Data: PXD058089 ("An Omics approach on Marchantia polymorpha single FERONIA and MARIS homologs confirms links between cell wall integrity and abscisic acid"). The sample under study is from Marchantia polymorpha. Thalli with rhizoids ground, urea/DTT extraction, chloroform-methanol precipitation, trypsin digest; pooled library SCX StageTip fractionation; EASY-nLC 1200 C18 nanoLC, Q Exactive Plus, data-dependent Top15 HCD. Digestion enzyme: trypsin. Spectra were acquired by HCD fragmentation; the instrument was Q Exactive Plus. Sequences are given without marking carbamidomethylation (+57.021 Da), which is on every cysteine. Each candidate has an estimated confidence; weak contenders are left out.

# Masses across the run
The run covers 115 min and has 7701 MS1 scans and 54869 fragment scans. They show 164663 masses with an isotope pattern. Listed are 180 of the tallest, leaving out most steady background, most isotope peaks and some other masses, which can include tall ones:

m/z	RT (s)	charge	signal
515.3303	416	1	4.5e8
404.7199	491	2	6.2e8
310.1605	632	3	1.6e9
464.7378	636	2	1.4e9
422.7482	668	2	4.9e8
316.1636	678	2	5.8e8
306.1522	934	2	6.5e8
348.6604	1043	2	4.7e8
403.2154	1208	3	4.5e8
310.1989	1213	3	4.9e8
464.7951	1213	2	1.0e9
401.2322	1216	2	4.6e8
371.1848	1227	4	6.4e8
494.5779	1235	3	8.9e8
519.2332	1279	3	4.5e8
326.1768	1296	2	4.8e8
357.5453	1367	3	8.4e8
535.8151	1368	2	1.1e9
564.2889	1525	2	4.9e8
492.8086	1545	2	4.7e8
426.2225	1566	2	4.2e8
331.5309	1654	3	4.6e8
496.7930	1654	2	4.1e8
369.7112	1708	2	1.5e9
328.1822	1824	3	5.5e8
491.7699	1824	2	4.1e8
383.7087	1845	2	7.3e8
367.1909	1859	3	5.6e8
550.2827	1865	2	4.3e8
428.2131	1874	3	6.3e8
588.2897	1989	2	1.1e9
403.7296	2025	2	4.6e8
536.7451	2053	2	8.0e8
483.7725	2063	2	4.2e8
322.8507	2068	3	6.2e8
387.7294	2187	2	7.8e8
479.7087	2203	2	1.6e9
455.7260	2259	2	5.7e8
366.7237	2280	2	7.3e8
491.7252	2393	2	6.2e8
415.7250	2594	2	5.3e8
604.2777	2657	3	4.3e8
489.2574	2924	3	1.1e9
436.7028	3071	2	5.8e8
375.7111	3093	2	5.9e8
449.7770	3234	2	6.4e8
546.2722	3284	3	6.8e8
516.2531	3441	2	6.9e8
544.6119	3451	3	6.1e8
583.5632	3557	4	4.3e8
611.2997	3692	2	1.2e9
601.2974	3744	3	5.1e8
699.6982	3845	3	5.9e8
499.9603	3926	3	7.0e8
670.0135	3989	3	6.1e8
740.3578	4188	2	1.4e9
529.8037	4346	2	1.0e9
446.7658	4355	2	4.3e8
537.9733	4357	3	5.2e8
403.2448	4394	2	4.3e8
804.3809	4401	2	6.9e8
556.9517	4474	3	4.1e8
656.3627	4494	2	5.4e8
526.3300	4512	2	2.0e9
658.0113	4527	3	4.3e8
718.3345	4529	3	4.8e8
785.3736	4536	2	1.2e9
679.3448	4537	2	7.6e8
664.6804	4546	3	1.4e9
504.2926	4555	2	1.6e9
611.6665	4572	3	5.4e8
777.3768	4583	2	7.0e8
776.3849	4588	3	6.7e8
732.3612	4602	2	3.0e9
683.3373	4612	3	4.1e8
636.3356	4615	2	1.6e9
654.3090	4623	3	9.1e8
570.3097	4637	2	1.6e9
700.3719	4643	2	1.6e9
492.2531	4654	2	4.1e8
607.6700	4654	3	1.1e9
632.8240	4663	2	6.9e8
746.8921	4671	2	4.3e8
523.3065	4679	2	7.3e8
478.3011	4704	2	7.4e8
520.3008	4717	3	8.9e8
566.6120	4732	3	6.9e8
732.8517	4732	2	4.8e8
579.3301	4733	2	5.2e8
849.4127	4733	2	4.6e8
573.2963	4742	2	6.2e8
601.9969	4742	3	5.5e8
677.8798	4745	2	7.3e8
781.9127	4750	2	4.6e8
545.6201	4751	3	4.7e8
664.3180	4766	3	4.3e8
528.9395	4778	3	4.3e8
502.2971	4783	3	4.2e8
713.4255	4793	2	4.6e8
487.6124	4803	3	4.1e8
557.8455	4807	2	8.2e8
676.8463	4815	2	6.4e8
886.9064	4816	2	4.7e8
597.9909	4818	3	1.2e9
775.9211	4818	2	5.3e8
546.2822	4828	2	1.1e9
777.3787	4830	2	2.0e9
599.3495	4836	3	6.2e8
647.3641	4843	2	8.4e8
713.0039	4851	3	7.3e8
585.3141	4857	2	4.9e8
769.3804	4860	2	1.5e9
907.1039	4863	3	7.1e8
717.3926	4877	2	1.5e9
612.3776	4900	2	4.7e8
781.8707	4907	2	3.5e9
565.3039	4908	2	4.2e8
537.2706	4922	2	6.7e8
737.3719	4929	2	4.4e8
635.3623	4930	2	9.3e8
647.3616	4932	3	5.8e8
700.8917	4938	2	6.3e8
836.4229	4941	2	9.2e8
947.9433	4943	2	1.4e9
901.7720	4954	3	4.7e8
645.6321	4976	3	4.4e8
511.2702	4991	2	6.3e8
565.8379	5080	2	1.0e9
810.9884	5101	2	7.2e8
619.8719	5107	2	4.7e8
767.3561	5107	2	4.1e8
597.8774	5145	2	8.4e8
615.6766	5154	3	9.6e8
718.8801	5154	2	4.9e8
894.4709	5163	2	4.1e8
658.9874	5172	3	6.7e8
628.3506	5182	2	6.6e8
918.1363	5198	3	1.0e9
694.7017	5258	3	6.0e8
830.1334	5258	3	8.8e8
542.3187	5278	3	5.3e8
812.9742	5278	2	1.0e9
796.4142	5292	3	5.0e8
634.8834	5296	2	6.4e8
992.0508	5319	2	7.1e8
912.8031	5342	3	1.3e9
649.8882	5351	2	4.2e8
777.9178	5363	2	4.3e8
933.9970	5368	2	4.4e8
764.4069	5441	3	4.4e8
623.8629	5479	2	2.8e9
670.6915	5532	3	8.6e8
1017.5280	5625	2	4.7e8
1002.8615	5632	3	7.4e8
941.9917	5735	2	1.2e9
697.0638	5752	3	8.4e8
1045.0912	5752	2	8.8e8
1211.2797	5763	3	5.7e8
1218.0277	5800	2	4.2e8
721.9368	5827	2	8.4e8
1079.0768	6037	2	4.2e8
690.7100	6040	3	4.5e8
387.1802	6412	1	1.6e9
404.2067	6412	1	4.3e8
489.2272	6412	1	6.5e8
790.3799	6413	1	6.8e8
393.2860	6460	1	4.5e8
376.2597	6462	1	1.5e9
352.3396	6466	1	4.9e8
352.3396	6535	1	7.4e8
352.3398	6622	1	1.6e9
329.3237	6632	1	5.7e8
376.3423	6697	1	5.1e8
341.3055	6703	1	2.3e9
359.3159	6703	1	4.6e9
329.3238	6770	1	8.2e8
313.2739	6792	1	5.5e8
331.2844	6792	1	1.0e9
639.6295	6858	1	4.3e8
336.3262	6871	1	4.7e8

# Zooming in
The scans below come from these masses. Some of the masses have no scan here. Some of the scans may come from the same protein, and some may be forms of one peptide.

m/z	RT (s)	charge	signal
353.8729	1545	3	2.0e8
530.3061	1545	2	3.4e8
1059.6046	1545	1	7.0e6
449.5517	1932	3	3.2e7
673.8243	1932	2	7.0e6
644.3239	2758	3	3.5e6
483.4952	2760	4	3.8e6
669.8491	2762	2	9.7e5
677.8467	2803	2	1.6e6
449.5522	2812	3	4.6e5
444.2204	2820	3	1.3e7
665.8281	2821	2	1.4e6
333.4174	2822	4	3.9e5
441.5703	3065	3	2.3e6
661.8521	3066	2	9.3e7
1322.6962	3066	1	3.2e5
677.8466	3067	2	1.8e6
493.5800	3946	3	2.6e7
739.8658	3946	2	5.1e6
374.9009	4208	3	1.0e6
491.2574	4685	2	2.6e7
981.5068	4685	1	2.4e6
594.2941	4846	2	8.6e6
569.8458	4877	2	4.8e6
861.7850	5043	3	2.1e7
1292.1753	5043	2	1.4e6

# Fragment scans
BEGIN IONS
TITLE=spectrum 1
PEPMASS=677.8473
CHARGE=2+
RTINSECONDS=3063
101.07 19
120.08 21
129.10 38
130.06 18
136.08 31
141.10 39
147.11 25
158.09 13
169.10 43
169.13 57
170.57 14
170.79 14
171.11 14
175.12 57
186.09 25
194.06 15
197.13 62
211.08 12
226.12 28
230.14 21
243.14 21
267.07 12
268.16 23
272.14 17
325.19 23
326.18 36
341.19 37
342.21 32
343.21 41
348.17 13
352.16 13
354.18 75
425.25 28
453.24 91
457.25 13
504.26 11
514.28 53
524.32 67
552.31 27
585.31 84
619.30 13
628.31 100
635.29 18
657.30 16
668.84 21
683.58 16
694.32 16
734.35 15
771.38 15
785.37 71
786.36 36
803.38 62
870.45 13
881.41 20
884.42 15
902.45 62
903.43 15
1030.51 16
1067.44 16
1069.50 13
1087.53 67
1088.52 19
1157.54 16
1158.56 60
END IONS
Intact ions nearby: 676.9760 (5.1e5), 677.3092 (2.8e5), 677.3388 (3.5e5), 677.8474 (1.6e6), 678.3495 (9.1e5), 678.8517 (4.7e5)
Leading candidate: VPAGQVW[Dioxidation]AGNPAR
Confidence in the match: 90%
Ions assigned: [(175.12, "y1 +R"), (343.21, "y3 +PA"), (457.25, "y4 +N"), (514.28, "y5 +G"), (585.31, "y6 +A"), (803.38, "y7 +W[Dioxidation]"), (902.45, "y8 +V"), (1030.51, "y9 +Q"), (1087.53, "y10 +G"), (1158.56, "y11 +A"), (628.31, "y12++ +P"), (197.13, "b2 +VP"), (268.16, "b3 +A"), (325.19, "b4 +G"), (453.24, "b5 +Q"), (552.31, "b6 +V"), (158.09, "y1-NH3"), (326.18, "y3-NH3"), (786.36, "y7-NH3"), (881.41, "b9-NH3"), (169.13, "a2"), (425.25, "a5"), (524.32, "a6"), (668.84, "parent-H2O++"), (141.10, "PA-CO internal"), (169.10, "PA internal"), (186.09, "GQ internal"), (226.12, "PAG internal"), (354.18, "PAGQ internal"), (101.07, "immonium Q")]

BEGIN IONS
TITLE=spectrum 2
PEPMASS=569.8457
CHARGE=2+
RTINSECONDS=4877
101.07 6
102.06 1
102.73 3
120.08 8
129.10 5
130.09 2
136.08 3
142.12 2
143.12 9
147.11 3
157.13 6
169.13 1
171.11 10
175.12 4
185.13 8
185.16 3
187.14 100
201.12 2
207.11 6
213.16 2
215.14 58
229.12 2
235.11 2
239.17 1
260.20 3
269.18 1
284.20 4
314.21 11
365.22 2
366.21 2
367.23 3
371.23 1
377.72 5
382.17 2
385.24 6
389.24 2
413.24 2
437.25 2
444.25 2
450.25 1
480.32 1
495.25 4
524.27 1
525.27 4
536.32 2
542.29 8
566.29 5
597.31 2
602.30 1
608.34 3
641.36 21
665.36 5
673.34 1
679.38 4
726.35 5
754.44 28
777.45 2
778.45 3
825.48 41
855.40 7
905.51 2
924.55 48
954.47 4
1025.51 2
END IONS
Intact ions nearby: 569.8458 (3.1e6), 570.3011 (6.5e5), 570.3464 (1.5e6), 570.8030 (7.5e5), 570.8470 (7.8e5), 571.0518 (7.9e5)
Leading candidate: TIVALVH[Oxidation]ELK
Confidence in the match: 90%
Ions assigned: [(147.11, "y1 +K"), (260.20, "y2 +L"), (389.24, "y3 +E"), (542.29, "y4 +H[Oxidation]"), (641.36, "y5 +V"), (754.44, "y6 +L"), (377.72, "y6++"), (825.48, "y7 +A"), (413.24, "y7++"), (924.55, "y8 +V"), (215.14, "b2 +TI"), (314.21, "b3 +V"), (385.24, "b4 +A"), (129.10, "y1-H2O"), (130.09, "y1-NH3"), (371.23, "y3-H2O"), (525.27, "y4-NH3"), (367.23, "b4-H2O"), (480.32, "b5-H2O"), (187.14, "a2"), (143.12, "VA-CO internal"), (157.13, "AL-CO internal"), (171.11, "VA internal"), (185.13, "AL internal"), (185.16, "IV-CO internal"), (213.16, "IV internal"), (284.20, "IVA internal"), (366.21, "LVH[Oxidation] internal"), (382.17, "VH[Oxidation]E internal"), (437.25, "ALVH[Oxidation] internal"), (495.25, "LVH[Oxidation]E internal"), (102.06, "immonium E")]

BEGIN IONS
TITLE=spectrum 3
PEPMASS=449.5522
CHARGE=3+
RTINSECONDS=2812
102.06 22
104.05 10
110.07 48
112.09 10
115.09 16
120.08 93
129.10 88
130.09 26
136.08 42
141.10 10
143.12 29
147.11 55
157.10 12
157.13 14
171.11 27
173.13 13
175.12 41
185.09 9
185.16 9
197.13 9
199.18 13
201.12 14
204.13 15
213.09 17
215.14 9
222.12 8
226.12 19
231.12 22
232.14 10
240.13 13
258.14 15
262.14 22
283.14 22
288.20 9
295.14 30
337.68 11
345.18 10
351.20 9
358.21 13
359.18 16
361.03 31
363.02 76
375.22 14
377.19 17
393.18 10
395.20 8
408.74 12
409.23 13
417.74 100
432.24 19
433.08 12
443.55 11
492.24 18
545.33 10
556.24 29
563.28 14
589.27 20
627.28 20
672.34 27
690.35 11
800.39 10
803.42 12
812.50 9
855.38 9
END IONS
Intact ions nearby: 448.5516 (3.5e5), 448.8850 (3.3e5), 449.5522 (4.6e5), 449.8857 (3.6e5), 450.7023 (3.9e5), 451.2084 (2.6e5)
Leading candidate: EKHPDLAFM[Oxidation]DK
Confidence in the match: 99%
Ions assigned: [(147.11, "y1 +K"), (262.14, "y2 +D"), (556.24, "y4 +FM[Oxidation]"), (627.28, "y5 +A"), (855.38, "y7 +DL"), (258.14, "b2 +EK"), (395.20, "b3 +H"), (129.10, "y1-H2O"), (130.09, "y1-NH3"), (345.18, "y3-CH4SO"), (492.24, "y4-CH4SO"), (240.13, "b2-H2O"), (377.19, "b3-H2O"), (589.27, "b5-H2O"), (295.14, "b5-H2O++"), (102.06, "a1"), (443.55, "parent-H2O+++"), (104.05, "immonium M"), (110.07, "immonium H"), (120.08, "immonium F")]

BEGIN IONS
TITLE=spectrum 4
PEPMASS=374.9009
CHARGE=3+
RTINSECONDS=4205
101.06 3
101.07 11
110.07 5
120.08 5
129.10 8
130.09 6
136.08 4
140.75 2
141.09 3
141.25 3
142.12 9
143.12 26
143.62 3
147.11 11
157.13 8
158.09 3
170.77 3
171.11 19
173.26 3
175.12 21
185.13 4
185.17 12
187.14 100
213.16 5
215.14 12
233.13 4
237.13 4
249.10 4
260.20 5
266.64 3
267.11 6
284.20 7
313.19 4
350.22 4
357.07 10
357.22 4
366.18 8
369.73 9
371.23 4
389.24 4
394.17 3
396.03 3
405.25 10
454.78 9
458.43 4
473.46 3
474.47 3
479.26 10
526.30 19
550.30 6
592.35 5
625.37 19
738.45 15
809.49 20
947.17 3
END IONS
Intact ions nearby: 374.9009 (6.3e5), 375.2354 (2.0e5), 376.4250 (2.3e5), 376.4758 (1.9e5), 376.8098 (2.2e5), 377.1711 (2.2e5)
Against scan 2, the neutral mass is about 16.00 Da lighter. The peaks in common include that scan's b2, y1, y2 and y3. Moved by the same mass, divided by the ion's charge: that scan's y4 to 526.30, y5 to 625.37, y6 to 738.45, y6++ to 369.73, y7 to 809.49.
Leading candidate: TIVALVHELK
Confidence in the match: 99%
Ions assigned: [(147.11, "y1 +K"), (260.20, "y2 +L"), (389.24, "y3 +E"), (526.30, "y4 +H"), (625.37, "y5 +V"), (313.19, "y5++"), (738.45, "y6 +L"), (369.73, "y6++"), (809.49, "y7 +A"), (405.25, "y7++"), (454.78, "y8++ +V"), (215.14, "b2 +TI"), (129.10, "y1-H2O"), (130.09, "y1-NH3"), (371.23, "y3-H2O"), (187.14, "a2"), (143.12, "VA-CO internal"), (157.13, "AL-CO internal"), (171.11, "VA internal"), (185.13, "AL internal"), (185.17, "IV-CO internal"), (213.16, "IV internal"), (237.13, "VH internal"), (249.10, "HE-H2O internal"), (267.11, "HE internal"), (284.20, "IVA internal"), (350.22, "LVH internal"), (366.18, "VHE internal"), (479.26, "LVHE internal"), (110.07, "immonium H")]

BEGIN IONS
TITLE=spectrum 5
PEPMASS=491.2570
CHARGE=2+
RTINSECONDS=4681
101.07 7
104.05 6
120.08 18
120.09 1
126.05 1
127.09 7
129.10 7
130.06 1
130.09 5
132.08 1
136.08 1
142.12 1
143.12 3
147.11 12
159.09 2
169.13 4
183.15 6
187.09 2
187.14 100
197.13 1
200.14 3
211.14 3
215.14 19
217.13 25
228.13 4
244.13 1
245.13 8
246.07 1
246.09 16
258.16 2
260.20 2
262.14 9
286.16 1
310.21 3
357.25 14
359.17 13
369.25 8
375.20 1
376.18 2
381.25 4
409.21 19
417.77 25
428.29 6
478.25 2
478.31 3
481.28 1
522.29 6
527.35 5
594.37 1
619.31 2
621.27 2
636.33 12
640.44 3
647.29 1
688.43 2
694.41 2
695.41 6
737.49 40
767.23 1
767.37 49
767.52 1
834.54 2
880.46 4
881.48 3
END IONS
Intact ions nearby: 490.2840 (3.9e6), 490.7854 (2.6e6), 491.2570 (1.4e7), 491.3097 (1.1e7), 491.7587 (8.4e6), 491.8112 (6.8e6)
Leading candidate: TLMNIFDK
Confidence in the match: 99%
Ions assigned: [(147.11, "y1 +K"), (262.14, "y2 +D"), (409.21, "y3 +F"), (522.29, "y4 +I"), (636.33, "y5 +N"), (767.37, "y6 +M"), (880.46, "y7 +L"), (215.14, "b2 +TL"), (129.10, "y1-H2O"), (130.09, "y1-NH3"), (244.13, "y2-H2O"), (619.31, "y5-NH3"), (197.13, "b2-H2O"), (187.14, "a2"), (200.14, "NI-CO internal"), (228.13, "NI internal"), (246.09, "MN internal"), (359.17, "LMN internal"), (375.20, "NIF internal"), (376.18, "IFD internal"), (104.05, "immonium M"), (120.08, "immonium F")]
Probable co-eluting peptide: FPPIVAPIK [z=2] - b2 245.13, y2 260.20, y3 357.25, y4 428.29, y5 527.35, y6 640.44, y7 737.49, y8 834.54

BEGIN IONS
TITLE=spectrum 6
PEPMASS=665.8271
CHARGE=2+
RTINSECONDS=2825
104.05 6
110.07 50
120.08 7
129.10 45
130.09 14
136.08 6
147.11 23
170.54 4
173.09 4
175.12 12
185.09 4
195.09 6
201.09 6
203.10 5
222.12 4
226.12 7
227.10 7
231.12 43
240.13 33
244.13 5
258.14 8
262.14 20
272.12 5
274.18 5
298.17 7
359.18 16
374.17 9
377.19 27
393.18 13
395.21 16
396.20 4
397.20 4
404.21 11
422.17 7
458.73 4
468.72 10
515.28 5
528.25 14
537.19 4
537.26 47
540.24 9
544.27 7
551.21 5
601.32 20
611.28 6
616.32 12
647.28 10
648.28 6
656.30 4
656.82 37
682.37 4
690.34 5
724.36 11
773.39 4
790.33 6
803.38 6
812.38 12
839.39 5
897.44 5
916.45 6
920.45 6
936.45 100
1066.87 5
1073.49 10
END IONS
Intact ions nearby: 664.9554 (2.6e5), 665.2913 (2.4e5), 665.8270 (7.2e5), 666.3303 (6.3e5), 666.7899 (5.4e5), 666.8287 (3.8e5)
Against scan 3, the neutral mass is about 16.00 Da lighter. Recurring here: that scan's b2, b3, y1 and y2. Moved by the same mass: that scan's y4 to 540.24, y5 to 611.28, y7 to 839.39.
Leading candidate: EKHPDLAFMDK
Confidence in the match: 99%
Ions assigned: [(147.11, "y1 +K"), (262.14, "y2 +D"), (393.18, "y3 +M"), (540.24, "y4 +F"), (611.28, "y5 +A"), (724.36, "y6 +L"), (839.39, "y7 +D"), (936.45, "y8 +P"), (468.72, "y8++"), (1073.49, "y9 +H"), (537.26, "y9++"), (601.32, "y10++ +K"), (258.14, "b2 +EK"), (395.21, "b3 +H"), (396.20, "b7++"), (129.10, "y1-H2O"), (130.09, "y1-NH3"), (244.13, "y2-H2O"), (528.25, "y9-H2O++"), (240.13, "b2-H2O"), (377.19, "b3-H2O"), (773.39, "b7-H2O"), (920.45, "b8-H2O"), (656.82, "parent-H2O++"), (397.20, "PDLA internal"), (544.27, "PDLAF internal"), (104.05, "immonium M"), (110.07, "immonium H"), (120.08, "immonium F")]

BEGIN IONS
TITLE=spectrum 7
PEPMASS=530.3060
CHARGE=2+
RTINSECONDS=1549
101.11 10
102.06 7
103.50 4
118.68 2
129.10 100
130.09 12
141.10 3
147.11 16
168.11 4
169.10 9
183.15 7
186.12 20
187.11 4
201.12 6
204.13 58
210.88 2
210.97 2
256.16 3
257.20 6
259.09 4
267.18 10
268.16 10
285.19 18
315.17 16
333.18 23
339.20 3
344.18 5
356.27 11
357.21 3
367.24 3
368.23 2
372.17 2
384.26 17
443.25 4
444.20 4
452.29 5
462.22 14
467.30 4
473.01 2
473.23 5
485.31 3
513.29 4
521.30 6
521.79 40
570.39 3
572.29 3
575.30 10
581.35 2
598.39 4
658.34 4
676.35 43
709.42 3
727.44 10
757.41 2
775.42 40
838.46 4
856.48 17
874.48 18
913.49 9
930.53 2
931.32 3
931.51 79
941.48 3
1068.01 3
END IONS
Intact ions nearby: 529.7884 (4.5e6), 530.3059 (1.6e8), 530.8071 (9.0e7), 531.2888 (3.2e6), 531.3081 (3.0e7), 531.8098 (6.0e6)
Leading candidate: KGVVTLEEGK
Confidence in the match: 99%
Ions assigned: [(147.11, "y1 +K"), (204.13, "y2 +G"), (333.18, "y3 +E"), (462.22, "y4 +E"), (575.30, "y5 +L"), (676.35, "y6 +T"), (775.42, "y7 +V"), (874.48, "y8 +V"), (931.51, "y9 +G"), (186.12, "b2 +KG"), (285.19, "b3 +V"), (384.26, "b4 +V"), (485.31, "b5 +T"), (598.39, "b6 +L"), (727.44, "b7 +E"), (856.48, "b8 +E"), (913.49, "b9 +G"), (129.10, "y1-H2O"), (130.09, "y1-NH3"), (187.11, "y2-NH3"), (315.17, "y3-H2O"), (444.20, "y4-H2O"), (658.34, "y6-H2O"), (757.41, "y7-H2O"), (168.11, "b2-H2O"), (169.10, "b2-NH3"), (267.18, "b3-H2O"), (268.16, "b3-NH3"), (367.24, "b4-NH3"), (467.30, "b5-H2O"), (709.42, "b7-H2O"), (838.46, "b8-H2O"), (101.11, "a1"), (257.20, "a3"), (356.27, "a4"), (521.30, "parent-H2O++"), (521.79, "parent-NH3++"), (201.12, "VT internal"), (256.16, "GVV internal"), (259.09, "EE internal"), (344.18, "TLE internal"), (357.21, "GVVT internal"), (372.17, "LEE internal"), (443.25, "VTLE internal"), (473.23, "TLEE internal"), (102.06, "immonium E")]

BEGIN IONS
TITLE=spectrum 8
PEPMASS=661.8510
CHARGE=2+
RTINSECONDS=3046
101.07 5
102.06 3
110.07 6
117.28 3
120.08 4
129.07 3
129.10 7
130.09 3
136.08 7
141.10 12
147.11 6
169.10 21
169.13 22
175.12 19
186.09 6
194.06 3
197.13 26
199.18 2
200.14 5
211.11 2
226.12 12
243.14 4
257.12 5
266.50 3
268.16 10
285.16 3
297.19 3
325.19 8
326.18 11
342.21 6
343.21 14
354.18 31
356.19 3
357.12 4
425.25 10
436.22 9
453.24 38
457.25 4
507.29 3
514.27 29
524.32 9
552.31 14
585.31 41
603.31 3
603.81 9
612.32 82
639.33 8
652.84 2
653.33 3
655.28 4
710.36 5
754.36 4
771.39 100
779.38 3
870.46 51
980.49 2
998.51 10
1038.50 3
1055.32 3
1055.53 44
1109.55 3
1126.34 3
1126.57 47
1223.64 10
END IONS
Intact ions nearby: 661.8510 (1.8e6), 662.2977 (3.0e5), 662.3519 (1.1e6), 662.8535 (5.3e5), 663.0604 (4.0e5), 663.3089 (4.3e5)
Against scan 1, the neutral mass is about 31.99 Da lighter. The peaks in common include scan 1's b4, b5, b6, y1, y3, y4, y5 and y6. Moved by the same mass: scan 1's y7 to 771.39, y8 to 870.46, y9 to 998.51, y10 to 1055.53, y11 to 1126.57.
Leading candidate: VPAGQVWAGNPAR
Confidence in the match: 99%
Ions assigned: [(175.12, "y1 +R"), (343.21, "y3 +PA"), (457.25, "y4 +N"), (514.27, "y5 +G"), (585.31, "y6 +A"), (771.39, "y7 +W"), (870.46, "y8 +V"), (998.51, "y9 +Q"), (1055.53, "y10 +G"), (1126.57, "y11 +A"), (612.32, "y12++ +P"), (197.13, "b2 +VP"), (268.16, "b3 +A"), (325.19, "b4 +G"), (453.24, "b5 +Q"), (552.31, "b6 +V"), (980.49, "b10"), (326.18, "y3-NH3"), (754.36, "y7-NH3"), (1038.50, "y10-NH3"), (1109.55, "y11-NH3"), (603.81, "y12-NH3++"), (436.22, "b5-NH3"), (169.13, "a2"), (297.19, "a4"), (425.25, "a5"), (524.32, "a6"), (652.84, "parent-H2O++"), (653.33, "parent-NH3++"), (129.07, "AG internal"), (141.10, "PA-CO internal"), (169.10, "PA internal"), (186.09, "GQ internal"), (226.12, "PAG internal"), (257.12, "AGQ internal"), (285.16, "GQV internal"), (354.18, "PAGQ internal"), (356.19, "AGQV internal"), (101.07, "immonium Q")]

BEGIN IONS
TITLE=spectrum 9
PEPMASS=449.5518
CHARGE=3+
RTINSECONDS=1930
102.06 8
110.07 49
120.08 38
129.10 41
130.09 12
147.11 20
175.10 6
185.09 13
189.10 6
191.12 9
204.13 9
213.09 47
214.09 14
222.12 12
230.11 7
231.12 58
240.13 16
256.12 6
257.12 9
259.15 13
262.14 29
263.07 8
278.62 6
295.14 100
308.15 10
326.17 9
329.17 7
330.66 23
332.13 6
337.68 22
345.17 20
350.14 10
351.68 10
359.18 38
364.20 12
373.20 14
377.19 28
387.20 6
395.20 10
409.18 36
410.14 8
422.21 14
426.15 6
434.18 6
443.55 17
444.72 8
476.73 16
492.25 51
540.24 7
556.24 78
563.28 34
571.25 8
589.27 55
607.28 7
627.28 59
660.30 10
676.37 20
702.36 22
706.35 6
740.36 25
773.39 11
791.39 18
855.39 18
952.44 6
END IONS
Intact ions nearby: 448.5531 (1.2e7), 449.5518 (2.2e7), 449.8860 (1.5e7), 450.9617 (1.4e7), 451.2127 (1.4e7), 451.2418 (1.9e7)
Same precursor as scan 3, but 15 min earlier. Recurring here: scan 3's b3, y1, y2, y4, y5 and y7.
Leading candidate: EKHPDLAFM[Oxidation]DK
Confidence in the match: 99%
Ions assigned: [(147.11, "y1 +K"), (262.14, "y2 +D"), (409.18, "y3 +M[Oxidation]"), (556.24, "y4 +F"), (278.62, "y4++"), (627.28, "y5 +A"), (740.36, "y6 +L"), (855.39, "y7 +D"), (952.44, "y8 +P"), (476.73, "y8++"), (395.20, "b3 +EKH"), (607.28, "b5 +PD"), (791.39, "b7 +LA"), (129.10, "y1-H2O"), (130.09, "y1-NH3"), (345.17, "y3-CH4SO"), (492.25, "y4-CH4SO"), (563.28, "y5-CH4SO"), (676.37, "y6-CH4SO"), (444.72, "y8-CH4SO++"), (240.13, "b2-H2O"), (377.19, "b3-H2O"), (189.10, "b3-H2O++"), (589.27, "b5-H2O"), (295.14, "b5-H2O++"), (702.36, "b6-H2O"), (351.68, "b6-H2O++"), (773.39, "b7-H2O"), (387.20, "b7-H2O++"), (102.06, "a1"), (443.55, "parent-H2O+++"), (185.09, "PD-CO internal"), (213.09, "PD internal"), (263.07, "M[Oxidation]D internal"), (326.17, "PDL internal"), (350.14, "HPD internal"), (410.14, "FM[Oxidation]D internal"), (110.07, "immonium H"), (120.08, "immonium F")]

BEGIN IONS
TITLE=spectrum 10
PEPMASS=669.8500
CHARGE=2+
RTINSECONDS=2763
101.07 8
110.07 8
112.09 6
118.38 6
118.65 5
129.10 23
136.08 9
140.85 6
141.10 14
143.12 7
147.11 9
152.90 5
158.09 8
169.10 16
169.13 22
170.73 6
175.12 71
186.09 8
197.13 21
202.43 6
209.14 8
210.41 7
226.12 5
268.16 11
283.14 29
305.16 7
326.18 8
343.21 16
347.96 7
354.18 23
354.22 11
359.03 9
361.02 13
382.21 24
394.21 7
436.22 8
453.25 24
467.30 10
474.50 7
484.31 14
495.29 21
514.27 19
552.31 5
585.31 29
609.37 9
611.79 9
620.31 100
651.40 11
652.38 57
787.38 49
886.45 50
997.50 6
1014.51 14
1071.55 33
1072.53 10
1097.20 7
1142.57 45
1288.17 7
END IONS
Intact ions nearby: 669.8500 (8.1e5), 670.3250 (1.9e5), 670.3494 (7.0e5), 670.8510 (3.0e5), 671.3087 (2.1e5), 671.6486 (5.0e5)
Against scan 8, the neutral mass is about 16.00 Da heavier. Recurring here: scan 8's b2, b3, b5, b6, y1, y3, y5 and y6. Shifted by that mass, divided by the ion's charge: that scan's y7 to 787.38, y8 to 886.45, y9 to 1014.51, y11 to 1142.57, y12++ to 620.31.
Leading candidate: VPAGQVW[Oxidation]AGNPAR
Confidence in the match: 90%
Ions assigned: [(175.12, "y1 +R"), (343.21, "y3 +PA"), (514.27, "y5 +GN"), (585.31, "y6 +A"), (787.38, "y7 +W[Oxidation]"), (886.45, "y8 +V"), (1014.51, "y9 +Q"), (1142.57, "y11 +AG"), (620.31, "y12++ +P"), (197.13, "b2 +VP"), (268.16, "b3 +A"), (453.25, "b5 +GQ"), (552.31, "b6 +V"), (158.09, "y1-NH3"), (326.18, "y3-NH3"), (997.50, "y9-NH3"), (611.79, "y12-NH3++"), (436.22, "b5-NH3"), (169.13, "a2"), (141.10, "PA-CO internal"), (169.10, "PA internal"), (186.09, "GQ internal"), (226.12, "PAG internal"), (283.14, "NPA internal"), (354.18, "PAGQ internal"), (101.07, "immonium Q"), (112.09, "immonium R-NH3")]

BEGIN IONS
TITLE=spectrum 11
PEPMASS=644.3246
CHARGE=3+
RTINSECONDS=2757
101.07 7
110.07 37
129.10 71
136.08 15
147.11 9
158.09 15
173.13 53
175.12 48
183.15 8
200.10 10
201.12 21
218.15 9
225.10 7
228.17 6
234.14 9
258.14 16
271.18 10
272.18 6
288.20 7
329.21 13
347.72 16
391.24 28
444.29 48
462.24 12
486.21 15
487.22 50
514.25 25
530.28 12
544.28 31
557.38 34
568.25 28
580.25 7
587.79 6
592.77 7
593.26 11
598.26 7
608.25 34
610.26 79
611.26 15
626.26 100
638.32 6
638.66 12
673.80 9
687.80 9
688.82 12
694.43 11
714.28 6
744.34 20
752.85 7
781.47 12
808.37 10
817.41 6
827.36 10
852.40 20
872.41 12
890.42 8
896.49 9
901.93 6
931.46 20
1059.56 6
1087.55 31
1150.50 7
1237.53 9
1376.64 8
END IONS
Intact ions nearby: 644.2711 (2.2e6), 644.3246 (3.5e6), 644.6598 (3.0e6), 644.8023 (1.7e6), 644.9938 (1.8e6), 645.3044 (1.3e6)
Leading candidate: KVAQQSDDYDSHLGIVR
Confidence in the match: 98%
Ions assigned: [(175.12, "y1 +R"), (444.29, "y4 +GIV"), (557.38, "y5 +L"), (694.43, "y6 +H"), (347.72, "y6++"), (781.47, "y7 +S"), (391.24, "y7++"), (896.49, "y8 +D"), (1059.56, "y9 +Y"), (530.28, "y9++"), (587.79, "y10++ +D"), (1376.64, "y12 +SD"), (688.82, "y12++"), (752.85, "y13++ +Q"), (852.40, "y15++ +AQ"), (901.93, "y16++ +V"), (228.17, "b2 +KV"), (872.41, "b8"), (1150.50, "b10 +YD"), (1237.53, "b11 +S"), (687.80, "b12++ +H"), (744.34, "b13++ +L"), (158.09, "y1-NH3"), (808.37, "y14-NH3++"), (610.26, "b11-H2O++"), (638.32, "parent-H2O+++"), (638.66, "parent-NH3+++"), (200.10, "AQ internal"), (225.10, "SH internal"), (101.07, "immonium Q"), (110.07, "immonium H"), (136.08, "immonium Y")]

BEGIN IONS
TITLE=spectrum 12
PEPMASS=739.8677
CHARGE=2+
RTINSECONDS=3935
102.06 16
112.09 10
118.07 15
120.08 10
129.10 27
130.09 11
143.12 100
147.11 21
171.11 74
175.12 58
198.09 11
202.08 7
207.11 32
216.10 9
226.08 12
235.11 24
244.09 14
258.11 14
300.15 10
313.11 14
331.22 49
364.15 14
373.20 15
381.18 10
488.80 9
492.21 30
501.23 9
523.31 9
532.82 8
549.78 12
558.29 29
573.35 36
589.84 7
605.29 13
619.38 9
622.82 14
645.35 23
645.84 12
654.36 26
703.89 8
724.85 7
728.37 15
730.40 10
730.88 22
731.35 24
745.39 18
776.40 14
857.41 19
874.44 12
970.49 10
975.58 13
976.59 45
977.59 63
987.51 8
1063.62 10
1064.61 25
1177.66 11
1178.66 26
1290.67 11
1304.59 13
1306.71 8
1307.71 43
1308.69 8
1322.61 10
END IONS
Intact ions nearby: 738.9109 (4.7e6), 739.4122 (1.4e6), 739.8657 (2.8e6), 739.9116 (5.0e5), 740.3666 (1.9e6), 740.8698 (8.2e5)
Leading candidate: SFEQIEGDIERR
Confidence in the match: 99%
Ions assigned: [(175.12, "y1 +R"), (331.22, "y2 +R"), (573.35, "y4 +IE"), (745.39, "y6 +GD"), (373.20, "y6++"), (874.44, "y7 +E"), (987.51, "y8 +I"), (558.29, "y9++ +Q"), (622.82, "y10++ +E"), (235.11, "b2 +SF"), (364.15, "b3 +E"), (492.21, "b4 +Q"), (605.29, "b5 +I"), (728.37, "y6-NH3"), (857.41, "y7-NH3"), (970.49, "y8-NH3"), (549.78, "y9-NH3++"), (207.11, "a2"), (731.35, "parent-NH3++"), (102.06, "immonium E"), (112.09, "immonium R-NH3"), (120.08, "immonium F")]

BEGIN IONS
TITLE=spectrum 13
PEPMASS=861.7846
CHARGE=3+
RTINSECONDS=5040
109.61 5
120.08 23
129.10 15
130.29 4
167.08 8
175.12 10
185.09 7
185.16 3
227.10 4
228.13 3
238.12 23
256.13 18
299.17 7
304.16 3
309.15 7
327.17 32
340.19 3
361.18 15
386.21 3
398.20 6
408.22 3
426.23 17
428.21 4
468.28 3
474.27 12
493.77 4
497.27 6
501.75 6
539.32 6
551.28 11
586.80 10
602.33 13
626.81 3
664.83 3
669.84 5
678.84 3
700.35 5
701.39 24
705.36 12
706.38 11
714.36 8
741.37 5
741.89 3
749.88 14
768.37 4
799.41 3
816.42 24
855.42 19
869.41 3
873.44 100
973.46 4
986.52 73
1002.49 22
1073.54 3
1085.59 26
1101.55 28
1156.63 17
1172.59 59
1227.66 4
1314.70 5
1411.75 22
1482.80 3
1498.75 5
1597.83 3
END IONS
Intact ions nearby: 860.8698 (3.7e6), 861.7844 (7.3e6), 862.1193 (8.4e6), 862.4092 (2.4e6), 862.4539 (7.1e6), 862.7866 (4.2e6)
Leading candidate: KPEISDNAFVAPSAAVIGDVQIGER
Confidence in the match: 99%
Ions assigned: [(175.12, "y1 +R"), (304.16, "y2 +E"), (361.18, "y3 +G"), (474.27, "y4 +I"), (602.33, "y5 +Q"), (701.39, "y6 +V"), (816.42, "y7 +D"), (873.44, "y8 +G"), (986.52, "y9 +I"), (493.77, "y9++"), (1085.59, "y10 +V"), (1156.63, "y11 +A"), (1227.66, "y12 +A"), (1314.70, "y13 +S"), (1411.75, "y14 +P"), (706.38, "y14++"), (1482.80, "y15 +A"), (468.28, "b4"), (855.42, "b8"), (428.21, "b8++"), (1002.49, "b9 +F"), (501.75, "b9++"), (1101.55, "b10 +V"), (551.28, "b10++"), (1172.59, "b11 +A"), (586.80, "b11++"), (678.84, "b13++ +PS"), (714.36, "b14++ +A"), (1498.75, "b15 +A"), (749.88, "b15++"), (1597.83, "b16 +V"), (799.41, "b16++"), (626.81, "b12-NH3++"), (669.84, "b13-H2O++"), (705.36, "b14-H2O++"), (741.37, "b15-NH3++"), (167.08, "PS-H2O internal"), (185.09, "PS internal"), (227.10, "PE internal"), (228.13, "VQ internal"), (238.12, "APS-H2O internal"), (256.13, "APS internal"), (299.17, "QIG internal"), (327.17, "APSA internal"), (340.19, "PEI internal"), (426.23, "PSAAV internal"), (539.32, "PSAAVI internal"), (120.08, "immonium F")]

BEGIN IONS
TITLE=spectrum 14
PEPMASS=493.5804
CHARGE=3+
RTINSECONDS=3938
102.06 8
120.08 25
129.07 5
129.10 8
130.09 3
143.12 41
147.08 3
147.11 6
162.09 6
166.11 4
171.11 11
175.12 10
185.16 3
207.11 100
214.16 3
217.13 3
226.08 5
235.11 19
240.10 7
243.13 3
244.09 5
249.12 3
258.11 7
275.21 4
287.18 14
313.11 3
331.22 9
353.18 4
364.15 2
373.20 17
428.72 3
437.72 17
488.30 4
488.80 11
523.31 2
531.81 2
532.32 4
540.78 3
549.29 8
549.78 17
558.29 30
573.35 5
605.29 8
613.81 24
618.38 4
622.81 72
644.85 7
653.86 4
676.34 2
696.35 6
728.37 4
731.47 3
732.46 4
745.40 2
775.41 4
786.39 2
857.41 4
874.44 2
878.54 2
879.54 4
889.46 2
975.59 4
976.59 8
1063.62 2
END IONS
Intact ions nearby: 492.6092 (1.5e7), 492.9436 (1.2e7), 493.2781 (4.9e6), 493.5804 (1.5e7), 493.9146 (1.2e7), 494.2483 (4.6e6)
Same neutral mass as scan 12, in a different charge state and at about the same time. Shared peaks include that scan's y1, y2, y4, y6, y6++, y7, y9++ and y10++.
Leading candidate: SFEQIEGDIERR
Confidence in the match: 99%
Ions assigned: [(175.12, "y1 +R"), (331.22, "y2 +R"), (166.11, "y2++"), (573.35, "y4 +IE"), (287.18, "y4++"), (745.40, "y6 +GD"), (373.20, "y6++"), (874.44, "y7 +E"), (437.72, "y7++"), (558.29, "y9++ +QI"), (622.81, "y10++ +E"), (696.35, "y11++ +F"), (235.11, "b2 +SF"), (364.15, "b3 +E"), (605.29, "b5 +QI"), (728.37, "y6-NH3"), (857.41, "y7-NH3"), (428.72, "y7-H2O++"), (549.29, "y9-H2O++"), (549.78, "y9-NH3++"), (613.81, "y10-H2O++"), (207.11, "a2"), (240.10, "EQ-H2O internal"), (243.13, "IE internal"), (258.11, "EQ internal"), (102.06, "immonium E"), (120.08, "immonium F")]

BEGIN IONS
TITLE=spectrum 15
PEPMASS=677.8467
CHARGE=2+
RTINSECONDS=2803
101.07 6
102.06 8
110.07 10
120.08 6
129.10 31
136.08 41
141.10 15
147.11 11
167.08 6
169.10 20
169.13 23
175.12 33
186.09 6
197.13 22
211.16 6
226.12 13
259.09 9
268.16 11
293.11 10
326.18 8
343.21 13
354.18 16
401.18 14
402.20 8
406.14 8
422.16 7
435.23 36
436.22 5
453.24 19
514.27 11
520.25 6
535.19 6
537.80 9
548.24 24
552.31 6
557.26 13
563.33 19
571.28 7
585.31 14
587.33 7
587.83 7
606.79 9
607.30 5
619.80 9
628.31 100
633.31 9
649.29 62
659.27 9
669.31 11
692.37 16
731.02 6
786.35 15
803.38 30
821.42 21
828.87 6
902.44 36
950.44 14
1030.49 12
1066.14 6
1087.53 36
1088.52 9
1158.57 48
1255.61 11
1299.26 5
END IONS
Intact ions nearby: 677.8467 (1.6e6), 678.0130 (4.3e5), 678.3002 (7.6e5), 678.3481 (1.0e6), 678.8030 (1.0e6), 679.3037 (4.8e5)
Same precursor as scan 1, but 4 min earlier. Recurring here: scan 1's y5, y6, y7, y8, y9, y10, y11 and y12++.
Leading candidate: VPAGQVW[Dioxidation]AGNPAR
Confidence in the match: 90%
Ions assigned: [(175.12, "y1 +R"), (343.21, "y3 +PA"), (514.27, "y5 +GN"), (585.31, "y6 +A"), (803.38, "y7 +W[Dioxidation]"), (902.44, "y8 +V"), (1030.49, "y9 +Q"), (1087.53, "y10 +G"), (1158.57, "y11 +A"), (1255.61, "y12 +P"), (628.31, "y12++"), (197.13, "b2 +VP"), (268.16, "b3 +A"), (453.24, "b5 +GQ"), (552.31, "b6 +V"), (326.18, "y3-NH3"), (786.35, "y7-NH3"), (571.28, "y11-NH3++"), (619.80, "y12-NH3++"), (435.23, "b5-H2O"), (436.22, "b5-NH3"), (169.13, "a2"), (141.10, "PA-CO internal"), (169.10, "PA internal"), (186.09, "GQ internal"), (226.12, "PAG internal"), (354.18, "PAGQ internal"), (101.07, "immonium Q")]

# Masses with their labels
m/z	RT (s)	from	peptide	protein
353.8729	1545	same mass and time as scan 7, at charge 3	KGVVTLEEGK	RuBisCO large subunit-binding protein subunit beta, chloroplastic (A0A176VZV5)
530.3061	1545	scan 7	KGVVTLEEGK	RuBisCO large subunit-binding protein subunit beta, chloroplastic (A0A176VZV5)
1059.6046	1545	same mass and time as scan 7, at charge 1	KGVVTLEEGK	RuBisCO large subunit-binding protein subunit beta, chloroplastic (A0A176VZV5)
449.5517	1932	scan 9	EKHPDLAFM[Oxidation]DK	Uncharacterized protein (A0A176VU33)
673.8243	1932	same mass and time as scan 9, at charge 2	EKHPDLAFM[Oxidation]DK	Uncharacterized protein (A0A176VU33)
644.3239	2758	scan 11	KVAQQSDDYDSHLGIVR	Uncharacterized protein (A0A176VU33)
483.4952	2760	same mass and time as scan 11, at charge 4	KVAQQSDDYDSHLGIVR	Uncharacterized protein (A0A176VU33)
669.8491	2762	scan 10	VPAGQVW[Oxidation]AGNPAR	Uncharacterized protein (A0A176VU33)
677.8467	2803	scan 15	VPAGQVW[Dioxidation]AGNPAR	Uncharacterized protein (A0A176VU33)
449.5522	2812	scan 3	EKHPDLAFM[Oxidation]DK	Uncharacterized protein (A0A176VU33)
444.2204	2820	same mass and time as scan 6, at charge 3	EKHPDLAFMDK	Uncharacterized protein (A0A176VU33)
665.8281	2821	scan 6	EKHPDLAFMDK	Uncharacterized protein (A0A176VU33)
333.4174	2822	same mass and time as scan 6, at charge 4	EKHPDLAFMDK	Uncharacterized protein (A0A176VU33)
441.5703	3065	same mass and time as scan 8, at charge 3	VPAGQVWAGNPAR	Uncharacterized protein (A0A176VU33)
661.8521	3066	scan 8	VPAGQVWAGNPAR	Uncharacterized protein (A0A176VU33)
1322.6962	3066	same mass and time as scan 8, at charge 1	VPAGQVWAGNPAR	Uncharacterized protein (A0A176VU33)
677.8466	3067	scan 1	VPAGQVW[Dioxidation]AGNPAR	Uncharacterized protein (A0A176VU33)
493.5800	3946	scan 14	SFEQIEGDIERR	Uncharacterized protein (A0A176VU33)
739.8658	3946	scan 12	SFEQIEGDIERR	Uncharacterized protein (A0A176VU33)
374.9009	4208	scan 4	TIVALVHELK	RuBisCO large subunit-binding protein subunit beta, chloroplastic (A0A176VZV5)
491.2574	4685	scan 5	TLMNIFDK	Uncharacterized protein (A0A176VU33)
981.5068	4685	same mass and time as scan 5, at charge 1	TLMNIFDK	Uncharacterized protein (A0A176VU33)
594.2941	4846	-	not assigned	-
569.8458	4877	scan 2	TIVALVH[Oxidation]ELK	RuBisCO large subunit-binding protein subunit beta, chloroplastic (A0A176VZV5)
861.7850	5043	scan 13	KPEISDNAFVAPSAAVIGDVQIGER	Uncharacterized protein (A0A176VU33)
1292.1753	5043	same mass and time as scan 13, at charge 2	KPEISDNAFVAPSAAVIGDVQIGER	Uncharacterized protein (A0A176VU33)

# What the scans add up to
- Scans 1, 3, 5, 6, 8, 9, 10, 11, 12, 13, 14 and 15: 6 peptides of Uncharacterized protein (AXG93_1052s1320, A0A176VU33). These scans cover residues 44-76, 175-187, 221-232 and 234-261 of its 268 residues.
- Scans 2, 4 and 7: 2 peptides of RuBisCO large subunit-binding protein subunit beta, chloroplastic (AXG93_3040s1370, A0A176VZV5). These scans cover residues 191-200 and 239-248 of its 613 residues.